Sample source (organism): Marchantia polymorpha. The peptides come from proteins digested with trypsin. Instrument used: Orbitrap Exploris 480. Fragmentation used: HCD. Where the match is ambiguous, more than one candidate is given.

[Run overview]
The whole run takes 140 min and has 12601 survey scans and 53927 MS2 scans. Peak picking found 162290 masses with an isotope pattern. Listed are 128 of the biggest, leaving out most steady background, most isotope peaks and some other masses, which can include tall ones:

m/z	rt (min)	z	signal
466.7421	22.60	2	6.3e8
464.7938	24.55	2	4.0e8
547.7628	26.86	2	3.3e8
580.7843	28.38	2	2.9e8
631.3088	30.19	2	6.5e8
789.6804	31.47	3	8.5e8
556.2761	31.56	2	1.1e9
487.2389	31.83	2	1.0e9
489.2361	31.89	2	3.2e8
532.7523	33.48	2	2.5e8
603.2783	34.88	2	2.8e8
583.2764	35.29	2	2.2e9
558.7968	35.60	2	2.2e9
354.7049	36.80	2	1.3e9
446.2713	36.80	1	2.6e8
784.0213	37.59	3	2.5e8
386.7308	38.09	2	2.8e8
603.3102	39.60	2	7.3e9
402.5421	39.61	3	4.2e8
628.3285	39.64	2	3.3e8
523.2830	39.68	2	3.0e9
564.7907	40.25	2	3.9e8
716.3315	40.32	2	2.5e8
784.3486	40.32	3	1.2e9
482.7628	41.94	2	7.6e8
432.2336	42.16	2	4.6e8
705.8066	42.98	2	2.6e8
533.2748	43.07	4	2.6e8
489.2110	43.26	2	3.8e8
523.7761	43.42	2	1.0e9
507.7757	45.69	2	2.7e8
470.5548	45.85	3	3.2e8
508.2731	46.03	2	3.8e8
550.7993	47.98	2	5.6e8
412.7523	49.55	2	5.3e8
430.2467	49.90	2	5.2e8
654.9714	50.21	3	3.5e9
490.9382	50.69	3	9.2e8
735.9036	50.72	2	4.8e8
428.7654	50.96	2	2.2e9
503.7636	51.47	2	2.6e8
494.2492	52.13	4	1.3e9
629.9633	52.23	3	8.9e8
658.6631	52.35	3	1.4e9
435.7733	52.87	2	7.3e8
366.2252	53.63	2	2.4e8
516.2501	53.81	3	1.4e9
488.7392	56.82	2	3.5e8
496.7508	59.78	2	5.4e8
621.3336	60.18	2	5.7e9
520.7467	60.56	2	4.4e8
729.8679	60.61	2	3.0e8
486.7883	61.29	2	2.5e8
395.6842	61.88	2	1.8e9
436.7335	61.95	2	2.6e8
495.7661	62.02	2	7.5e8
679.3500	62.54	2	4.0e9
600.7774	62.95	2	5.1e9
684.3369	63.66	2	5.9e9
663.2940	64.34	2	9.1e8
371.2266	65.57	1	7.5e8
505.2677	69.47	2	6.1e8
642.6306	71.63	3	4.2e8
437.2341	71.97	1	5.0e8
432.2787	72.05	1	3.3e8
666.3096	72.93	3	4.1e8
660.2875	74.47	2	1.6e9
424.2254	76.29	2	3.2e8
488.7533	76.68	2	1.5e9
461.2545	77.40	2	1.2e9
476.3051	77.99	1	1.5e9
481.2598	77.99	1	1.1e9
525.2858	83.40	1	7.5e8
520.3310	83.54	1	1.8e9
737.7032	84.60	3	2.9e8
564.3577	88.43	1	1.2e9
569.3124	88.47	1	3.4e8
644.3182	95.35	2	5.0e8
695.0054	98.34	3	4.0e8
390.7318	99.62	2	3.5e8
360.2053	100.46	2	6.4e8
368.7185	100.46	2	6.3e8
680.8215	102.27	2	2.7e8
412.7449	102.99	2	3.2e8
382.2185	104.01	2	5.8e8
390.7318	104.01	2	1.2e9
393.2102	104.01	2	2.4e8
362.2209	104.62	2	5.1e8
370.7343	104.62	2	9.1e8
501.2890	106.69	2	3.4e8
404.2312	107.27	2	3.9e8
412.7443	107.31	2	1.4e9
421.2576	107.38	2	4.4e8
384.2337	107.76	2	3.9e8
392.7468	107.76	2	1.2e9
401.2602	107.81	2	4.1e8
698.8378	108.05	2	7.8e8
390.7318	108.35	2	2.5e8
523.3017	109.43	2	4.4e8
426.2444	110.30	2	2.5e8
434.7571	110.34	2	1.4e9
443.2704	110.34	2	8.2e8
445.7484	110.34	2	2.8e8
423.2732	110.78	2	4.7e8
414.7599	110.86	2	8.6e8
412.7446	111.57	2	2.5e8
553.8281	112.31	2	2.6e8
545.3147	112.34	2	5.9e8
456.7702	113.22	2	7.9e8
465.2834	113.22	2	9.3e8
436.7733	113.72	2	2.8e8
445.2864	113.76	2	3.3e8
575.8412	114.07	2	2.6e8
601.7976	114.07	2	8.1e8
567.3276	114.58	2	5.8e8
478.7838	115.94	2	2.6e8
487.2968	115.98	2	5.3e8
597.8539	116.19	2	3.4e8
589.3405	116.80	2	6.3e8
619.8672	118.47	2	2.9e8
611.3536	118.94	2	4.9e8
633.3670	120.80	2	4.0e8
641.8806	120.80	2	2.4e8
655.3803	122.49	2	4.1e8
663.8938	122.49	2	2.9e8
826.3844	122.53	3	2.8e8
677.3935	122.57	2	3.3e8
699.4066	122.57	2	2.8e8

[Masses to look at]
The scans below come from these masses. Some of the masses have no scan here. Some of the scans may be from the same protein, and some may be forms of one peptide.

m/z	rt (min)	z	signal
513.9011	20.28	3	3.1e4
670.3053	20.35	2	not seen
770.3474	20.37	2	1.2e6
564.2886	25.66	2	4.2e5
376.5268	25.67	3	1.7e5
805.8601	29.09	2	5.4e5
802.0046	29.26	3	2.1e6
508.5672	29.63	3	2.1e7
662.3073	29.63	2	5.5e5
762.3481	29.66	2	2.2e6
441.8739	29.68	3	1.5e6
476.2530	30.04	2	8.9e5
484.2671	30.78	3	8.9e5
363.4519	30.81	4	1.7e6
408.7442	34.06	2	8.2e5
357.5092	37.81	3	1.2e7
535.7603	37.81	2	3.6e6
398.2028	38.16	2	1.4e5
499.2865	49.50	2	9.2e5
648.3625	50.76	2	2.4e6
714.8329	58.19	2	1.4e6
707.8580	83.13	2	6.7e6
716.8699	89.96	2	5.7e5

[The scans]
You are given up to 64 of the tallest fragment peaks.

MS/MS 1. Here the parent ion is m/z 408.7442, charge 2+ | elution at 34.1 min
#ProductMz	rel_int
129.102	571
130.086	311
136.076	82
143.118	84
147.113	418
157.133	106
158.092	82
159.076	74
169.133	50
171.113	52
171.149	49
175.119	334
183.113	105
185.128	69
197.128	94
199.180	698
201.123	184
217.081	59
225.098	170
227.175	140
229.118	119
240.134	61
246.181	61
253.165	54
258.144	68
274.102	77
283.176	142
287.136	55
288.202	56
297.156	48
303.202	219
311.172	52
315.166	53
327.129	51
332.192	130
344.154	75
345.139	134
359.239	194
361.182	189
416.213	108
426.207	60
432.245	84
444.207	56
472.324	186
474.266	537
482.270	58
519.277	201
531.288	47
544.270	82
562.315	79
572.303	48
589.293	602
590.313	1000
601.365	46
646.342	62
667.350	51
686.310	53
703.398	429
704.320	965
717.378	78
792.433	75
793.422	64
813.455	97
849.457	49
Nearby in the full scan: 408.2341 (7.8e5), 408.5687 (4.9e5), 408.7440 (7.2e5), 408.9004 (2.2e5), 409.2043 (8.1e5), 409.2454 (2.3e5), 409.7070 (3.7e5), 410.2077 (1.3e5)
Peptide: LLASEGVK - 99%
Source protein: valine--tRNA ligase (AXG93_723s1110, A0A176VBH3)
Identified fragments:
129.102 → y1-18
130.086 → y1-17
147.113 → y1
199.180 → a2
227.175 → b2
246.181 → y2
274.102 → internal SEG
303.202 → y3
345.139 → internal ASEG
432.245 → y4
519.277 → y5
572.303 → y6-18
590.313 → y6
703.398 → y7

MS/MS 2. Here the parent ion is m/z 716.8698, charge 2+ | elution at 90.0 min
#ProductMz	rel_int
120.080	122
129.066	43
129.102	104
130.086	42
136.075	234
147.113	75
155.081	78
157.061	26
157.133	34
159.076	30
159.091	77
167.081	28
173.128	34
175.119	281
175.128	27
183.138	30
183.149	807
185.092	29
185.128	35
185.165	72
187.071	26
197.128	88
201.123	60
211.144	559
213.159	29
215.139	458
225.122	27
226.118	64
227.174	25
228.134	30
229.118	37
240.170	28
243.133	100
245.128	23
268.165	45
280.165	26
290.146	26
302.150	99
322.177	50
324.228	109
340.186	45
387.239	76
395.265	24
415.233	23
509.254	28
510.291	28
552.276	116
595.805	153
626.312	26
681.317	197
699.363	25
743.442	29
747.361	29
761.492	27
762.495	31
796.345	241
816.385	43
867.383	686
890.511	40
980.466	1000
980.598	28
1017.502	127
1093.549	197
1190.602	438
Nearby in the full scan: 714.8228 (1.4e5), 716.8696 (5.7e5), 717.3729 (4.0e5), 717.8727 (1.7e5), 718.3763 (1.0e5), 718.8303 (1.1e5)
Peptide: EIPIIADEYVDR - 99%
Source protein: valine--tRNA ligase (AXG93_723s1110, A0A176VBH3)
Identified fragments:
136.075 → imm Y
157.133 → internal IA-28
159.076 → internal AD-28
175.119 → y1
183.149 → internal IP-28
185.128 → internal IA
187.071 → internal AD
211.144 → internal IP
215.139 → a2
225.122 → b2-18
227.174 → internal II
243.133 → b2
290.146 → y2
322.177 → b3-18
324.228 → internal IPI
340.186 → b3
395.265 → internal PIIA
510.291 → internal PIIAD
552.276 → y4
595.805 → y10(2+)
681.317 → y5
796.345 → y6
867.383 → y7
980.466 → y8
1093.549 → y9
1190.602 → y10

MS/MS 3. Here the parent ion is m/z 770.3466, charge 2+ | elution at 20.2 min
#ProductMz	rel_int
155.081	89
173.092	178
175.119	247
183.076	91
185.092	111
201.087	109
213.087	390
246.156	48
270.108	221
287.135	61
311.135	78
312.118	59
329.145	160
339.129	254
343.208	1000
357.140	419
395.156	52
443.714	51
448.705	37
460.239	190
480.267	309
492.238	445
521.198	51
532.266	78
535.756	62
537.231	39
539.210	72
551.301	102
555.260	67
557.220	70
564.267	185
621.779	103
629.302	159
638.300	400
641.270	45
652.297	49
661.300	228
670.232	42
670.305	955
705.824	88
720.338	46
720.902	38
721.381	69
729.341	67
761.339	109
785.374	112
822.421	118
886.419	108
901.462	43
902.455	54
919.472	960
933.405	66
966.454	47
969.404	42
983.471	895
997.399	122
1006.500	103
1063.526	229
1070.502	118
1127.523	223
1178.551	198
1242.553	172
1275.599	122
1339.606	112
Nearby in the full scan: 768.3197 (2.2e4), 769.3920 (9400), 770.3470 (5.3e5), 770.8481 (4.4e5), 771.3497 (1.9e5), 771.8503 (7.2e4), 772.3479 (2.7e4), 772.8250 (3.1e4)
Peptide: EAPDGSPTM[Oxidation]SAHPAR - 99%
Source protein: Nucleolar protein 10 (MARPO_0081s0079, A0A2R6WKJ1)
Identified fragments:
173.092 → a2
175.119 → y1
183.076 → b2-18
185.092 → internal SP
201.087 → b2
213.087 → internal PD
246.156 → y2
270.108 → internal PDG
343.208 → y3
357.140 → internal PDGS
395.156 → b4-18
443.714 → y8(2+)
460.239 → y9-64(2+)
480.267 → y4
492.238 → y9(2+)
532.266 → y11-64(2+)
535.756 → y10(2+)
539.210 → b6-18
551.301 → y5
555.260 → y11-18(2+)
557.220 → b6
564.267 → y11(2+)
621.779 → y12(2+)
641.270 → internal PTM[Oxidation]SAH
661.300 → y13-18(2+)
670.305 → y13(2+)
705.824 → y14(2+)
761.339 → prec-18(2+)
785.374 → y7
822.421 → y8-64
886.419 → y8
919.472 → y9-64
983.471 → y9
1006.500 → y10-64
1063.526 → y11-64
1070.502 → y10
1127.523 → y11
1178.551 → y12-64
1242.553 → y12
1275.599 → y13-64
1339.606 → y13

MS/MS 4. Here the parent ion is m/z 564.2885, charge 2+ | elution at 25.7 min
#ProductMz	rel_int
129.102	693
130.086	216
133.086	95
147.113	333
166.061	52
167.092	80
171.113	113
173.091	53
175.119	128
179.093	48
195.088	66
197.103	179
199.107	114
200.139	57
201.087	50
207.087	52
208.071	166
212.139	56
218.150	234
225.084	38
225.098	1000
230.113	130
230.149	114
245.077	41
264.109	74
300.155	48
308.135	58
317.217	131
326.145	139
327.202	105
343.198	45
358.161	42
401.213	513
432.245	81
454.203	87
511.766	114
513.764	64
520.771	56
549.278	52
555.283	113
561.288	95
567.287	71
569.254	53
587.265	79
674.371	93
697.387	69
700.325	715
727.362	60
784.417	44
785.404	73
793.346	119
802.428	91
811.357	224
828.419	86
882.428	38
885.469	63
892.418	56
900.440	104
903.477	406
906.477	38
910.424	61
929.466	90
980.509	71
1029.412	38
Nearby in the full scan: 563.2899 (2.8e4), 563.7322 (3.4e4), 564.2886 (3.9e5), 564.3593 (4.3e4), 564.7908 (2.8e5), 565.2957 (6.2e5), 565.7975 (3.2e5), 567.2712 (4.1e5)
Peptide: SHTQIEDVAK - 99%
Source protein: Methyltransferase (AXG93_1976s1570, A0A176VDS3)
Identified fragments:
129.102 → y1-18
130.086 → y1-17
147.113 → y1
171.113 → internal VA
197.103 → a2
200.139 → y2-18
207.087 → b2-18
218.150 → y2
225.098 → b2
230.113 → internal TQ
245.077 → internal ED
308.135 → b3-18
317.217 → y3
326.145 → b3
343.198 → internal TQI
358.161 → internal IED
432.245 → y4
454.203 → b4
511.766 → y9-18(2+)
520.771 → y9(2+)
549.278 → b5-18
555.283 → prec-18(2+)
561.288 → y5
567.287 → b5
674.371 → y6
784.417 → y7-18
785.404 → y7-17
793.346 → b7-18
802.428 → y7
811.357 → b7
882.428 → a8
885.469 → y8-18
892.418 → b8-18
903.477 → y8
910.424 → b8

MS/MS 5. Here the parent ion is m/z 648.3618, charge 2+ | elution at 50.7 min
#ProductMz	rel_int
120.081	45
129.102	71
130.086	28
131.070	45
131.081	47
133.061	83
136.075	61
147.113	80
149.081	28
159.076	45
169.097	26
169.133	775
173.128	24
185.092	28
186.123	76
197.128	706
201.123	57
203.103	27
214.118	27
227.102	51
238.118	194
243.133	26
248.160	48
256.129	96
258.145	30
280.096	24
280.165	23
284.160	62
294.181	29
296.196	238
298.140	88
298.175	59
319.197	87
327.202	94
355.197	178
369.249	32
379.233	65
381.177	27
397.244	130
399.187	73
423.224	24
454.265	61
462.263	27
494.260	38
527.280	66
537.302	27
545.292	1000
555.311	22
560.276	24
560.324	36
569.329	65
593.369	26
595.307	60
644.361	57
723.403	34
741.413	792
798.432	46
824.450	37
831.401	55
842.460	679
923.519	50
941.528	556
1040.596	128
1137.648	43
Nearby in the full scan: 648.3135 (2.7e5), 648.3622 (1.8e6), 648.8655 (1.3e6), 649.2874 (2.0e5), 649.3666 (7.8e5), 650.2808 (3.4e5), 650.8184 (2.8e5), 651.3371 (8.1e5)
Peptide: ASPVVTPVPEATK - 99%
Source protein: Proton pump-interactor 1 (AXG93_4280s1100, A0A176WN40)
Identified fragments:
129.102 → y1-18
130.086 → y1-17
131.081 → a2
147.113 → y1
159.076 → b2
169.133 → internal PV-28
173.128 → internal VT-28
185.092 → internal SP
197.128 → internal PV
201.123 → internal VT
227.102 → internal PE
238.118 → b3-18
248.160 → y2
256.129 → b3
280.165 → internal VTP-18
284.160 → internal SPV
294.181 → internal PVP
296.196 → internal PVV
298.140 → internal PEA
298.175 → internal VTP
319.197 → y3
327.202 → a4
355.197 → b4
397.244 → internal PVVT
399.187 → internal PEAT
423.224 → internal PVPE
454.265 → b5
462.263 → y9-18(2+)
494.260 → internal PVPEA
527.280 → y5-18
537.302 → b6-18
545.292 → y5
555.311 → b6
560.324 → y11-18(2+)
569.329 → y11(2+)
593.369 → internal PVVTPV
595.307 → internal PVPEAT
644.361 → y6
723.403 → y7-18
741.413 → y7
824.450 → y8-18
842.460 → y8
923.519 → y9-18
941.528 → y9
1040.596 → y10
1137.648 → y11

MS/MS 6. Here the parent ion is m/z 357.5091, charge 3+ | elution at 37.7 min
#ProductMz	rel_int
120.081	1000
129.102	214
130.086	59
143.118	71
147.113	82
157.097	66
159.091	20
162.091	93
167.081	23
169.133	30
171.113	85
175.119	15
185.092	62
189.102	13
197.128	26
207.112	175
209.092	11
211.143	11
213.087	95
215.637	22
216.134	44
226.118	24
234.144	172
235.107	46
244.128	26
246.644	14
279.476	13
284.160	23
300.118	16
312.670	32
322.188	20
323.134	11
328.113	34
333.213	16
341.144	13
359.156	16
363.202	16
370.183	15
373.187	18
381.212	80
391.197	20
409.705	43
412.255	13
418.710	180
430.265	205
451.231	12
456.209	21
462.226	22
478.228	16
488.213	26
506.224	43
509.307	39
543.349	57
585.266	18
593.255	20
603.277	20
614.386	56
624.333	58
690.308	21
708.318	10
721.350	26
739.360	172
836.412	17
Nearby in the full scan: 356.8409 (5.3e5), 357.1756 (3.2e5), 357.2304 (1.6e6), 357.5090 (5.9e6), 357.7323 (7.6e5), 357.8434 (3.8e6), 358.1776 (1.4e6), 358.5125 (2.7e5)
Peptide: FSPDDKFSK - 99%
Source protein: Nucleolar protein 10 (MARPO_0081s0079, A0A2R6WKJ1)
Identified fragments:
120.081 → imm F
129.102 → y1-18
130.086 → y1-17
147.113 → y1
157.097 → internal SP-28
167.081 → internal SP-18
185.092 → internal SP
207.112 → a2
213.087 → internal PD
216.134 → y2-18
234.144 → y2
235.107 → b2
244.128 → internal DK
246.644 → y4-17(2+)
279.476 → y7(3+)
300.118 → internal SPD
312.670 → y5(2+)
328.113 → internal PDD
359.156 → internal DDK
363.202 → y3-18
370.183 → y6(2+)
381.212 → y3
391.197 → internal DKF
409.705 → y7-18(2+)
418.710 → y7(2+)
456.209 → internal PDDK
462.226 → y8(2+)
478.228 → internal DKFS
506.224 → internal DDKF
509.307 → y4
603.277 → internal PDDKF
624.333 → y5
690.308 → b6
721.350 → y6-18
739.360 → y6
836.412 → y7

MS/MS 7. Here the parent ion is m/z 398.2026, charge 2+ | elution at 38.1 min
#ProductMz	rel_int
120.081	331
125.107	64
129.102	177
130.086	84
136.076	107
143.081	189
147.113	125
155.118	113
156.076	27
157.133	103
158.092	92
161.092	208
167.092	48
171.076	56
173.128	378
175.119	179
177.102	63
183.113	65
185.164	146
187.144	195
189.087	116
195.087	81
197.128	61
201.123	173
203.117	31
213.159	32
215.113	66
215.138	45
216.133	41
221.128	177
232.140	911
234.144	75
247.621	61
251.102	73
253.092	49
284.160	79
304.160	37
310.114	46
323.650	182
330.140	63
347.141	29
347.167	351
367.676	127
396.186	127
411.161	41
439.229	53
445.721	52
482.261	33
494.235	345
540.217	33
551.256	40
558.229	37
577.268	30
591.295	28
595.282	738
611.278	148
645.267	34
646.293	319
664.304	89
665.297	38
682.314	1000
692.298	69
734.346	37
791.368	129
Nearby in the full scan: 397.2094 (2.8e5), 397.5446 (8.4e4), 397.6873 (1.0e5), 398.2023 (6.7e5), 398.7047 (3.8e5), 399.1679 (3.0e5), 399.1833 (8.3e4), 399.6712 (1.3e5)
Peptide: LSTFDGR - 99%
Source protein: Proton pump-interactor 1 (AXG93_4280s1100, A0A176WN40)
Identified fragments:
120.081 → imm F
158.092 → y1-17
161.092 → internal ST-28
171.076 → internal ST-18
173.128 → a2
175.119 → y1
183.113 → b2-18
189.087 → internal ST
201.123 → b2
215.113 → y2-17
232.140 → y2
247.621 → y4(2+)
284.160 → b3-18
330.140 → y3-17
347.167 → y3
494.235 → y4
577.268 → y5-18
595.282 → y5
664.304 → y6-18
682.314 → y6

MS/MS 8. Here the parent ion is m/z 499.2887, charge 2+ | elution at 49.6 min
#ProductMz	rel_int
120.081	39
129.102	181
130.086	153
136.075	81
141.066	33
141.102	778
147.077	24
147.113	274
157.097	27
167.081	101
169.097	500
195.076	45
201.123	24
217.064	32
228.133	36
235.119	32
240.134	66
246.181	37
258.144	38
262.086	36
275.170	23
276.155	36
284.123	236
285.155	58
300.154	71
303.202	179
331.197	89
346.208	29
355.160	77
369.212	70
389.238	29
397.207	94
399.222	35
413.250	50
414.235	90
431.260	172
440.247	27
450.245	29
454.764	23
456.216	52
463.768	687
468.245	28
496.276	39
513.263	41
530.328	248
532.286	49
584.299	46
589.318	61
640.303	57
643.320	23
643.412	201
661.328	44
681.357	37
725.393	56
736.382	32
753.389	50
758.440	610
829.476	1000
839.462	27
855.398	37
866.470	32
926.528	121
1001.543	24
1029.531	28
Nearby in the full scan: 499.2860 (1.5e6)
Peptide: APADIVQGVK - 99%
Source protein: valine--tRNA ligase (AXG93_723s1110, A0A176VBH3)
Identified fragments:
129.102 → y1-18
130.086 → y1-17
141.102 → a2
147.113 → y1
157.097 → internal GV
169.097 → b2
228.133 → internal VQ
240.134 → b3
246.181 → y2
284.123 → internal PAD
285.155 → internal VQG
300.154 → internal ADI
303.202 → y3
355.160 → b4
397.207 → internal PADI
399.222 → internal ADIV
413.250 → y4-18
414.235 → y4-17
431.260 → y4
440.247 → a5
454.764 → y9-18(2+)
463.768 → y9(2+)
468.245 → b5
496.276 → internal PADIV
530.328 → y5
643.412 → y6
758.440 → y7
829.476 → y8
926.528 → y9

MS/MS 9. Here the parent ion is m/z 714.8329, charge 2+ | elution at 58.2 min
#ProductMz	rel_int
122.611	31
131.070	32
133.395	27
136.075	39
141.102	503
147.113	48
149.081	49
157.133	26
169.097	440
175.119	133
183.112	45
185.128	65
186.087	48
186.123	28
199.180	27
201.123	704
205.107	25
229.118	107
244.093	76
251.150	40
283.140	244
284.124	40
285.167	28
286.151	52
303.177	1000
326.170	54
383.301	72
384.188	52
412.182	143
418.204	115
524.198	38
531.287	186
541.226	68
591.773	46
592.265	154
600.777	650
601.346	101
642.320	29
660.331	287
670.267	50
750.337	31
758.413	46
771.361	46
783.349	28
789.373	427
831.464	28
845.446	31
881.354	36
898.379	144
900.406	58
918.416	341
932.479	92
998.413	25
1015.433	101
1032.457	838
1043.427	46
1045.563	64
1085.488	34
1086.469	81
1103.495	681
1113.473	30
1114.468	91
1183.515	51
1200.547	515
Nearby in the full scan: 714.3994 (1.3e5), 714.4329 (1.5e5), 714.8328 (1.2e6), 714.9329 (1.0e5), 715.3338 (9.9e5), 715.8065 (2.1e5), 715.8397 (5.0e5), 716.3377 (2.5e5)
Peptide: DLPANEEELDQR - 99%
Source protein: Proton pump-interactor 1 (AXG93_4280s1100, A0A176WN40)
Identified fragments:
141.102 → internal PA-28
169.097 → internal PA
175.119 → y1
186.087 → internal AN
201.123 → a2
229.118 → b2
244.093 → internal NE
283.140 → internal PAN
285.167 → y2-18
286.151 → y2-17
303.177 → y2
326.170 → b3
412.182 → internal PANE
418.204 → y3
531.287 → y4
541.226 → internal PANEE
591.773 → y10-18(2+)
592.265 → y10-17(2+)
600.777 → y10(2+)
642.320 → y5-18
660.331 → y5
670.267 → internal PANEEE
771.361 → y6-18
789.373 → y6
881.354 → b8-17
898.379 → b8
900.406 → y7-18
918.416 → y7
1015.433 → y8-17
1032.457 → y8
1085.488 → y9-18
1086.469 → y9-17
1103.495 → y9
1183.515 → y10-17
1200.547 → y10

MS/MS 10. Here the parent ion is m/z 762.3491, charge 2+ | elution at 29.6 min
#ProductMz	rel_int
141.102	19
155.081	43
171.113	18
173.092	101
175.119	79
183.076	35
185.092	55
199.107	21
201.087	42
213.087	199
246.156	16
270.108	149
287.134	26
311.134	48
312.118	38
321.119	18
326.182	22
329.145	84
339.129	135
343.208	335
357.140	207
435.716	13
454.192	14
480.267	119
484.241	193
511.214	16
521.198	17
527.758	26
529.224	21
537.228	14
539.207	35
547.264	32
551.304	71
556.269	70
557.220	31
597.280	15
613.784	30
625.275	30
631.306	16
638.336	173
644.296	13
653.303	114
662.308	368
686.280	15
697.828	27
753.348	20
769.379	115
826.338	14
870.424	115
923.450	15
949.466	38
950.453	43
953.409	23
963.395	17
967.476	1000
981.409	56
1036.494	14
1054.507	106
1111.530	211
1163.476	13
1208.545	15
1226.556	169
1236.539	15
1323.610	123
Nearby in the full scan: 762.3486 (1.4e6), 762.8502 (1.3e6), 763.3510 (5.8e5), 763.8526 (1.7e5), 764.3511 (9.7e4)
Against scan 3, this peptide measures about 15.99 Da lighter. The peaks in common include that scan's b2, b6, y1, y2, y3, y4 and y5. Moved by the same mass, divided by the ion's charge: that scan's y7 to 769.379, y8 to 870.424, y8(2+) to 435.716, y9 to 967.476, y9(2+) to 484.241.
Peptide: EAPDGSPTMSAHPAR - 99%
Source protein: Nucleolar protein 10 (MARPO_0081s0079, A0A2R6WKJ1)
Identified fragments:
171.113 → internal PT-28
173.092 → a2
175.119 → y1
183.076 → b2-18
185.092 → internal SP
199.107 → internal PT
201.087 → b2
213.087 → internal PD
246.156 → y2
270.108 → internal PDG
326.182 → y3-17
343.208 → y3
357.140 → internal PDGS
435.716 → y8(2+)
454.192 → internal PDGSP
480.267 → y4
484.241 → y9(2+)
527.758 → y10(2+)
529.224 → a6
539.207 → b6-18
547.264 → y11-18(2+)
551.304 → y5
556.269 → y11(2+)
557.220 → b6
613.784 → y12(2+)
625.275 → internal PTMSAH
638.336 → y6
653.303 → y13-18(2+)
662.308 → y13(2+)
697.828 → y14(2+)
753.348 → prec-18(2+)
769.379 → y7
870.424 → y8
949.466 → y9-18
950.453 → y9-17
967.476 → y9
1036.494 → y10-18
1054.507 → y10
1111.530 → y11
1163.476 → b12-18
1208.545 → y12-18
1226.556 → y12
1323.610 → y13

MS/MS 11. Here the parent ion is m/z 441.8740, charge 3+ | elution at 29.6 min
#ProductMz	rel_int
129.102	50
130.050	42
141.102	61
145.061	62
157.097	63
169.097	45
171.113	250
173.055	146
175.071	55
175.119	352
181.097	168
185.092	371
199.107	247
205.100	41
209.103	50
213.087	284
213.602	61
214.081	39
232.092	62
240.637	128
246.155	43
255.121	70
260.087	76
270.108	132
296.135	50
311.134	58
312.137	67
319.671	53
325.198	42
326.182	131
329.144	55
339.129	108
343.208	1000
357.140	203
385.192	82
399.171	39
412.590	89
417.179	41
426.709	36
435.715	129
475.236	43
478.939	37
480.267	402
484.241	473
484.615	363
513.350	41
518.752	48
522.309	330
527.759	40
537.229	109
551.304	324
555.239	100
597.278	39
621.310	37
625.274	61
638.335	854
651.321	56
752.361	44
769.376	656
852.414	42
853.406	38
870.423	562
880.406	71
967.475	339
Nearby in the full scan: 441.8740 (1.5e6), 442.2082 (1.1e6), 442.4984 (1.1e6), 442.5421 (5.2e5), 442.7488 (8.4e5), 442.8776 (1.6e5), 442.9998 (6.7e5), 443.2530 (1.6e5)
Against scan 10, the neutral mass is about 200.08 Da lighter. The two peak together, so the shorter may have broken off the longer in the ion source. Recurring here: that scan's y5, y6, y7, y8, y8(2+), y9, y9(2+) and y10(2+). Moved by the same mass: scan 10's b6 to 357.140 (b4 here).
Peptide: PDGSPTMSAHPAR - 99%
Source protein: Nucleolar protein 10 (MARPO_0081s0079, A0A2R6WKJ1)
Identified fragments:
141.102 → internal PA-28
145.061 → internal GS
169.097 → internal PA
171.113 → internal PT-28
173.055 → internal DG
175.119 → y1
181.097 → internal PT-18
185.092 → a2
199.107 → internal PT
209.103 → internal AH
213.087 → b2
240.637 → y4(2+)
246.155 → y2
260.087 → internal DGS
270.108 → b3
296.135 → internal SAH
319.671 → y6(2+)
325.198 → y3-18
326.182 → y3-17
329.144 → a4
339.129 → b4-18
343.208 → y3
357.140 → b4
385.192 → y7(2+)
417.179 → internal SPTM
426.709 → y8-18(2+)
435.715 → y8(2+)
475.236 → y9-18(2+)
480.267 → y4
484.241 → y9(2+)
518.752 → y10-18(2+)
527.759 → y10(2+)
537.229 → b6-18
551.304 → y5
555.239 → b6
621.310 → y6-17
625.274 → internal PTMSAH
638.335 → y6
769.376 → y7
852.414 → y8-18
870.423 → y8
967.475 → y9

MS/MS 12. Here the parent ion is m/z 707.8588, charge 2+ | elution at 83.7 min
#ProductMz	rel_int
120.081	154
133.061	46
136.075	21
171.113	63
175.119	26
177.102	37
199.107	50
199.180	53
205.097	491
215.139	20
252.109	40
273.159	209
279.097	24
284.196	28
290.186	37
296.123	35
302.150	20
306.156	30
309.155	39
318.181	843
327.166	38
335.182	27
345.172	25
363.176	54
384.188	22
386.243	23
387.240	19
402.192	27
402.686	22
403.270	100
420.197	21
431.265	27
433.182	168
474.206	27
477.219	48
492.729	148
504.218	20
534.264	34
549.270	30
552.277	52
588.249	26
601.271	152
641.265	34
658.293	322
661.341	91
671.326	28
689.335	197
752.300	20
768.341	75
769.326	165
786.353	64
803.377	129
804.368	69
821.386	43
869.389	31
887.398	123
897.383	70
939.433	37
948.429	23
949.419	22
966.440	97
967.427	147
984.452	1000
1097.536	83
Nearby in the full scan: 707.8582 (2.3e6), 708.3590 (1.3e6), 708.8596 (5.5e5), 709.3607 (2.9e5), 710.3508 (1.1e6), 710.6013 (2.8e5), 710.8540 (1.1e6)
Peptide: FGLLPTQGPAHNY - 99%
Source protein: Nucleolar protein 10 (MARPO_0081s0079, A0A2R6WKJ1)
Identified fragments:
120.081 → imm F
136.075 → imm Y
171.113 → internal GL
177.102 → a2
199.107 → internal PT
205.097 → b2
252.109 → internal HN
279.097 → y2-17
284.196 → internal GLL
290.186 → a3
296.123 → y2
306.156 → internal PAH
309.155 → internal PTQ-18
318.181 → b3
327.166 → internal PTQ
363.176 → internal GPAH
384.188 → internal PTQG
403.270 → a4
420.197 → internal PAHN
431.265 → b4
433.182 → y3
492.729 → y9(2+)
504.218 → y4
549.270 → y10(2+)
552.277 → internal PTQGPA
601.271 → y5
641.265 → y6-17
658.293 → y6
769.326 → y7-17
786.353 → y7
869.389 → y8-18
887.398 → y8
966.440 → y9-18
967.427 → y9-17
984.452 → y9
1097.536 → y10

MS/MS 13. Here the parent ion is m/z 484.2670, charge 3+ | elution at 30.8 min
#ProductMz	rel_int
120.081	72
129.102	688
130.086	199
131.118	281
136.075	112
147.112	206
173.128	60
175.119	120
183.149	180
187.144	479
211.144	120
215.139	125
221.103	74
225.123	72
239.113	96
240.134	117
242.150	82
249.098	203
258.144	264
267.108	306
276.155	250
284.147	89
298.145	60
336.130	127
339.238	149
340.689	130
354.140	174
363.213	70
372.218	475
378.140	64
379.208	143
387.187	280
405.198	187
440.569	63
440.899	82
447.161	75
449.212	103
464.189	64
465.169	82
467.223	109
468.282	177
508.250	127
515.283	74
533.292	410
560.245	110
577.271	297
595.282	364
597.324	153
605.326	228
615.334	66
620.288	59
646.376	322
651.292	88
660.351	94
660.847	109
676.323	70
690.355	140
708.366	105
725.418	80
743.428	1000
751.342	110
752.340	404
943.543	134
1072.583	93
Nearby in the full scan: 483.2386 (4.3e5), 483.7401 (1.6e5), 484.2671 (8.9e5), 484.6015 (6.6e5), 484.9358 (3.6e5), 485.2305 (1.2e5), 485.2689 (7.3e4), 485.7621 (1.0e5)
Peptide: IQHESIPLKEEK - 99%
Source protein: Proton pump-interactor 1 (AXG93_4280s1100, A0A176WN40)
Identified fragments:
129.102 → y1-18
130.086 → y1-17
147.112 → y1
183.149 → internal IP-28
211.144 → internal IP
225.123 → b2-17
239.113 → internal HE-28
242.150 → b2
249.098 → internal HE-18
258.144 → y2-18
267.108 → internal HE
276.155 → y2
298.145 → b5(2+)
336.130 → internal HES-18
339.238 → internal PLK
354.140 → internal HES
363.213 → y6-18(2+)
372.218 → y6(2+)
379.208 → b3
387.187 → y3-18
405.198 → y3
467.223 → internal HESI
468.282 → internal PLKE
508.250 → b4
515.283 → y4-18
533.292 → y4
577.271 → b5-18
595.282 → b5
597.324 → internal PLKEE
605.326 → y10(2+)
646.376 → y5
660.351 → y11-18(2+)
660.847 → y11-17(2+)
690.355 → b6-18
708.366 → b6
725.418 → y6-18
743.428 → y6
943.543 → y8
1072.583 → y9

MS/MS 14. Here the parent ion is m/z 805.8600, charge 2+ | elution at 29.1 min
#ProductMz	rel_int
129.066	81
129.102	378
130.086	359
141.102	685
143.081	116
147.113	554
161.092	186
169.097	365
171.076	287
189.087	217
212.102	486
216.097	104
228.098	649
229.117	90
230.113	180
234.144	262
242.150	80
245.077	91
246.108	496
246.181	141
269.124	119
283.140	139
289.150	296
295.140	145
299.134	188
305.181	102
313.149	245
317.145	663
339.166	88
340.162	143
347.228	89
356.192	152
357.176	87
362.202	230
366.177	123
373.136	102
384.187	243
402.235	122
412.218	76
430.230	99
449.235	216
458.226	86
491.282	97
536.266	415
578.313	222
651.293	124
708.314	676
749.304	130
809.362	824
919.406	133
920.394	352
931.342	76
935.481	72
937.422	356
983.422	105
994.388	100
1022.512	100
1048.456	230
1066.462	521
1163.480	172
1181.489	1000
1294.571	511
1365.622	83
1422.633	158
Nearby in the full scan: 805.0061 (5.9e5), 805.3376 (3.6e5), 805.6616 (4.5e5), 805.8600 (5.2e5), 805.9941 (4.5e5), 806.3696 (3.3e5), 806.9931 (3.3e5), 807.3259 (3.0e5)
Peptide: STGALDEQTGDSSGASK - 99%
Source protein: Uncharacterized protein (AXG93_146s1360, A0A176W7U3)
Identified fragments:
129.066 → internal GA
129.102 → y1-18
130.086 → y1-17
147.113 → y1
161.092 → a2
171.076 → b2-18
189.087 → b2
212.102 → internal QT-18
216.097 → internal SGA
228.098 → b3-18
229.117 → internal LD
230.113 → internal QT
234.144 → y2
242.150 → internal GAL
245.077 → internal DE
246.108 → b3
289.150 → a4
299.134 → b4-18
305.181 → y3
317.145 → b4
357.176 → internal GALD
362.202 → y4
373.136 → internal DEQ
402.235 → a5
412.218 → b5-18
430.230 → b5
449.235 → y5
536.266 → y6
651.293 → y7
708.314 → y8
809.362 → y9
919.406 → y10-18
920.394 → y10-17
937.422 → y10
1048.456 → y11-18
1066.462 → y11
1163.480 → y12-18
1181.489 → y12
1294.571 → y13
1365.622 → y14
1422.633 → y15

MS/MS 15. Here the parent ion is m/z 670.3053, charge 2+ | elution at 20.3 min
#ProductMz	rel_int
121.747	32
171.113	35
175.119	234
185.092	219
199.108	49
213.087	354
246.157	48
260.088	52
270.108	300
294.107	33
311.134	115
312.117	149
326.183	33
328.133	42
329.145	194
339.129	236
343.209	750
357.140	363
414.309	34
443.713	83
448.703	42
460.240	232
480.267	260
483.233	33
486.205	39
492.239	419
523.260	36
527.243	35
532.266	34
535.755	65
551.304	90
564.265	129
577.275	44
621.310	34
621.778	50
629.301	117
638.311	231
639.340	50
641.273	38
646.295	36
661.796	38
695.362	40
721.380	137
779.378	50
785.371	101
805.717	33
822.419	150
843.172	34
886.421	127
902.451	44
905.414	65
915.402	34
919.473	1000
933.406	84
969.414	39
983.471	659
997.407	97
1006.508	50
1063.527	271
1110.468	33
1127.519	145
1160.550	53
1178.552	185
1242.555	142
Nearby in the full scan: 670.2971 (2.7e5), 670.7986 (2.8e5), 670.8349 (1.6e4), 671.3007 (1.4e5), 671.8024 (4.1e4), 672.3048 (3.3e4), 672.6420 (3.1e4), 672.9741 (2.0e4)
Against scan 11, the neutral mass is about 16.00 Da heavier. Shared peaks include that scan's b2, b3, b4, y1, y2, y3, y4 and y5. Shifted by that mass, divided by the ion's charge: that scan's y7 to 785.371, y8 to 886.421, y8(2+) to 443.713, y9 to 983.471, y9(2+) to 492.239.
Peptide: PDGSPTM[Oxidation]SAHPAR - 99%
Source protein: Nucleolar protein 10 (MARPO_0081s0079, A0A2R6WKJ1)
Identified fragments:
171.113 → internal PT-28
175.119 → y1
185.092 → a2
199.108 → internal PT
213.087 → b2
246.157 → y2
260.088 → internal DGS
270.108 → b3
326.183 → y3-17
329.145 → a4
339.129 → b4-18
343.209 → y3
357.140 → b4
443.713 → y8(2+)
460.240 → y9-64(2+)
480.267 → y4
483.233 → y9-18(2+)
492.239 → y9(2+)
527.243 → y10-17(2+)
532.266 → y11-64(2+)
535.755 → y10(2+)
551.304 → y5
564.265 → y11(2+)
621.310 → y6-17
621.778 → y12(2+)
641.273 → internal PTM[Oxidation]SAH
661.796 → prec-17(2+)
785.371 → y7
822.419 → y8-64
886.421 → y8
919.473 → y9-64
933.406 → b10-64
969.414 → a10
983.471 → y9
997.407 → b10
1006.508 → y10-64
1063.527 → y11-64
1127.519 → y11
1178.552 → y12-64
1242.555 → y12

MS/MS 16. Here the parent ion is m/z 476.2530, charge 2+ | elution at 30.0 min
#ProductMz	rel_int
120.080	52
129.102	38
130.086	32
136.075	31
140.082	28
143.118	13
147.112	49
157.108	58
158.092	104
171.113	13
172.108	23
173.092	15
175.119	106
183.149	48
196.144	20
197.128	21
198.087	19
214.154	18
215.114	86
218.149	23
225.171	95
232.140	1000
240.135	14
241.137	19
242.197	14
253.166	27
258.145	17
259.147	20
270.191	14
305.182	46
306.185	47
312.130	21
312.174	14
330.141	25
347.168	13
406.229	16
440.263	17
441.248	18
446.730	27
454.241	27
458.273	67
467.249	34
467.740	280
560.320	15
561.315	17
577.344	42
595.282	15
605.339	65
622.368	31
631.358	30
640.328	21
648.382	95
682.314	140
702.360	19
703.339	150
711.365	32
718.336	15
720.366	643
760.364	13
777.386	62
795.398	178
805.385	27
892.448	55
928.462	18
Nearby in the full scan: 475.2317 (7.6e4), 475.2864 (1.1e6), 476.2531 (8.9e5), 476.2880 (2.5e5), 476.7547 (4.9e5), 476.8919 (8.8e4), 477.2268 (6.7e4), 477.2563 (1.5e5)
Against scan 7, the neutral mass is about 156.10 Da heavier. The peaks in common include scan 7's y1, y2, y3, y5 and y6.
Peptide: RLSTFDGR - 99%
Source protein: Proton pump-interactor 1 (AXG93_4280s1100, A0A176WN40)
Identified fragments:
120.080 → imm F
157.108 → y1-18
158.092 → y1-17
175.119 → y1
215.114 → y2-17
232.140 → y2
242.197 → a2
253.166 → b2-17
270.191 → b2
330.141 → y3-17
347.168 → y3
440.263 → b4-18
441.248 → b4-17
458.273 → b4
467.249 → prec-18(2+)
467.740 → prec-17(2+)
577.344 → a5
595.282 → y5
605.339 → b5
682.314 → y6
702.360 → b6-18
703.339 → b6-17
720.366 → b6
760.364 → b7-17
777.386 → b7
795.398 → y7

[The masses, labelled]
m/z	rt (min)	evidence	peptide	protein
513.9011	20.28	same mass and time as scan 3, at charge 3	EAPDGSPTM[Oxidation]SAHPAR	Nucleolar protein 10 (A0A2R6WKJ1)
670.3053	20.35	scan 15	PDGSPTM[Oxidation]SAHPAR	Nucleolar protein 10 (A0A2R6WKJ1)
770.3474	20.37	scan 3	EAPDGSPTM[Oxidation]SAHPAR	Nucleolar protein 10 (A0A2R6WKJ1)
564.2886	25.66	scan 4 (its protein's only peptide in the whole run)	SHTQIEDVAK	Methyltransferase (A0A176VDS3) (rests on one peptide)
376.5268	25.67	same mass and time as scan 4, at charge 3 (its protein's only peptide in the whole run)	SHTQIEDVAK	Methyltransferase (A0A176VDS3) (rests on one peptide)
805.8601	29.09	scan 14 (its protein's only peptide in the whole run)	STGALDEQTGDSSGASK	Uncharacterized protein (A0A176W7U3) (rests on one peptide)
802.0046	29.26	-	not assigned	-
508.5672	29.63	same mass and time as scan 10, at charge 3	EAPDGSPTMSAHPAR	Nucleolar protein 10 (A0A2R6WKJ1)
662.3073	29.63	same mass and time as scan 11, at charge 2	PDGSPTMSAHPAR	Nucleolar protein 10 (A0A2R6WKJ1)
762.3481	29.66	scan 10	EAPDGSPTMSAHPAR	Nucleolar protein 10 (A0A2R6WKJ1)
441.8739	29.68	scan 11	PDGSPTMSAHPAR	Nucleolar protein 10 (A0A2R6WKJ1)
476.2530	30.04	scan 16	RLSTFDGR	Proton pump-interactor 1 (A0A176WN40)
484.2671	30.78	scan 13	IQHESIPLKEEK	Proton pump-interactor 1 (A0A176WN40)
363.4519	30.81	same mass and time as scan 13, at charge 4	IQHESIPLKEEK	Proton pump-interactor 1 (A0A176WN40)
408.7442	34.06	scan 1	LLASEGVK	valine--tRNA ligase (A0A176VBH3)
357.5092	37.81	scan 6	FSPDDKFSK	Nucleolar protein 10 (A0A2R6WKJ1)
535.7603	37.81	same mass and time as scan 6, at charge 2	FSPDDKFSK	Nucleolar protein 10 (A0A2R6WKJ1)
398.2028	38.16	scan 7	LSTFDGR	Proton pump-interactor 1 (A0A176WN40)
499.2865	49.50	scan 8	APADIVQGVK	valine--tRNA ligase (A0A176VBH3)
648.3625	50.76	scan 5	ASPVVTPVPEATK	Proton pump-interactor 1 (A0A176WN40)
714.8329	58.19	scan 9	DLPANEEELDQR	Proton pump-interactor 1 (A0A176WN40)
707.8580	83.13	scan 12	FGLLPTQGPAHNY	Nucleolar protein 10 (A0A2R6WKJ1)
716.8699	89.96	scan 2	EIPIIADEYVDR	valine--tRNA ligase (A0A176VBH3)

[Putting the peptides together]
- Scans 1, 2 and 8: 3 peptides of valine--tRNA ligase (AXG93_723s1110, A0A176VBH3). These scans cover residues 227-234, 370-381 and 981-990 of its 1019 residues.
- Scans 3, 6, 10, 11, 12 and 15: 4 peptides of Nucleolar protein 10 (MARPO_0081s0079, A0A2R6WKJ1). These scans cover residues 20-43 and 52-64 of its 64 residues.
- Scans 5, 7, 9, 13 and 16: 5 peptides of Proton pump-interactor 1 (AXG93_4280s1100, A0A176WN40). These scans cover residues 271-282, 290-301, 469-476 and 557-569 of its 742 residues.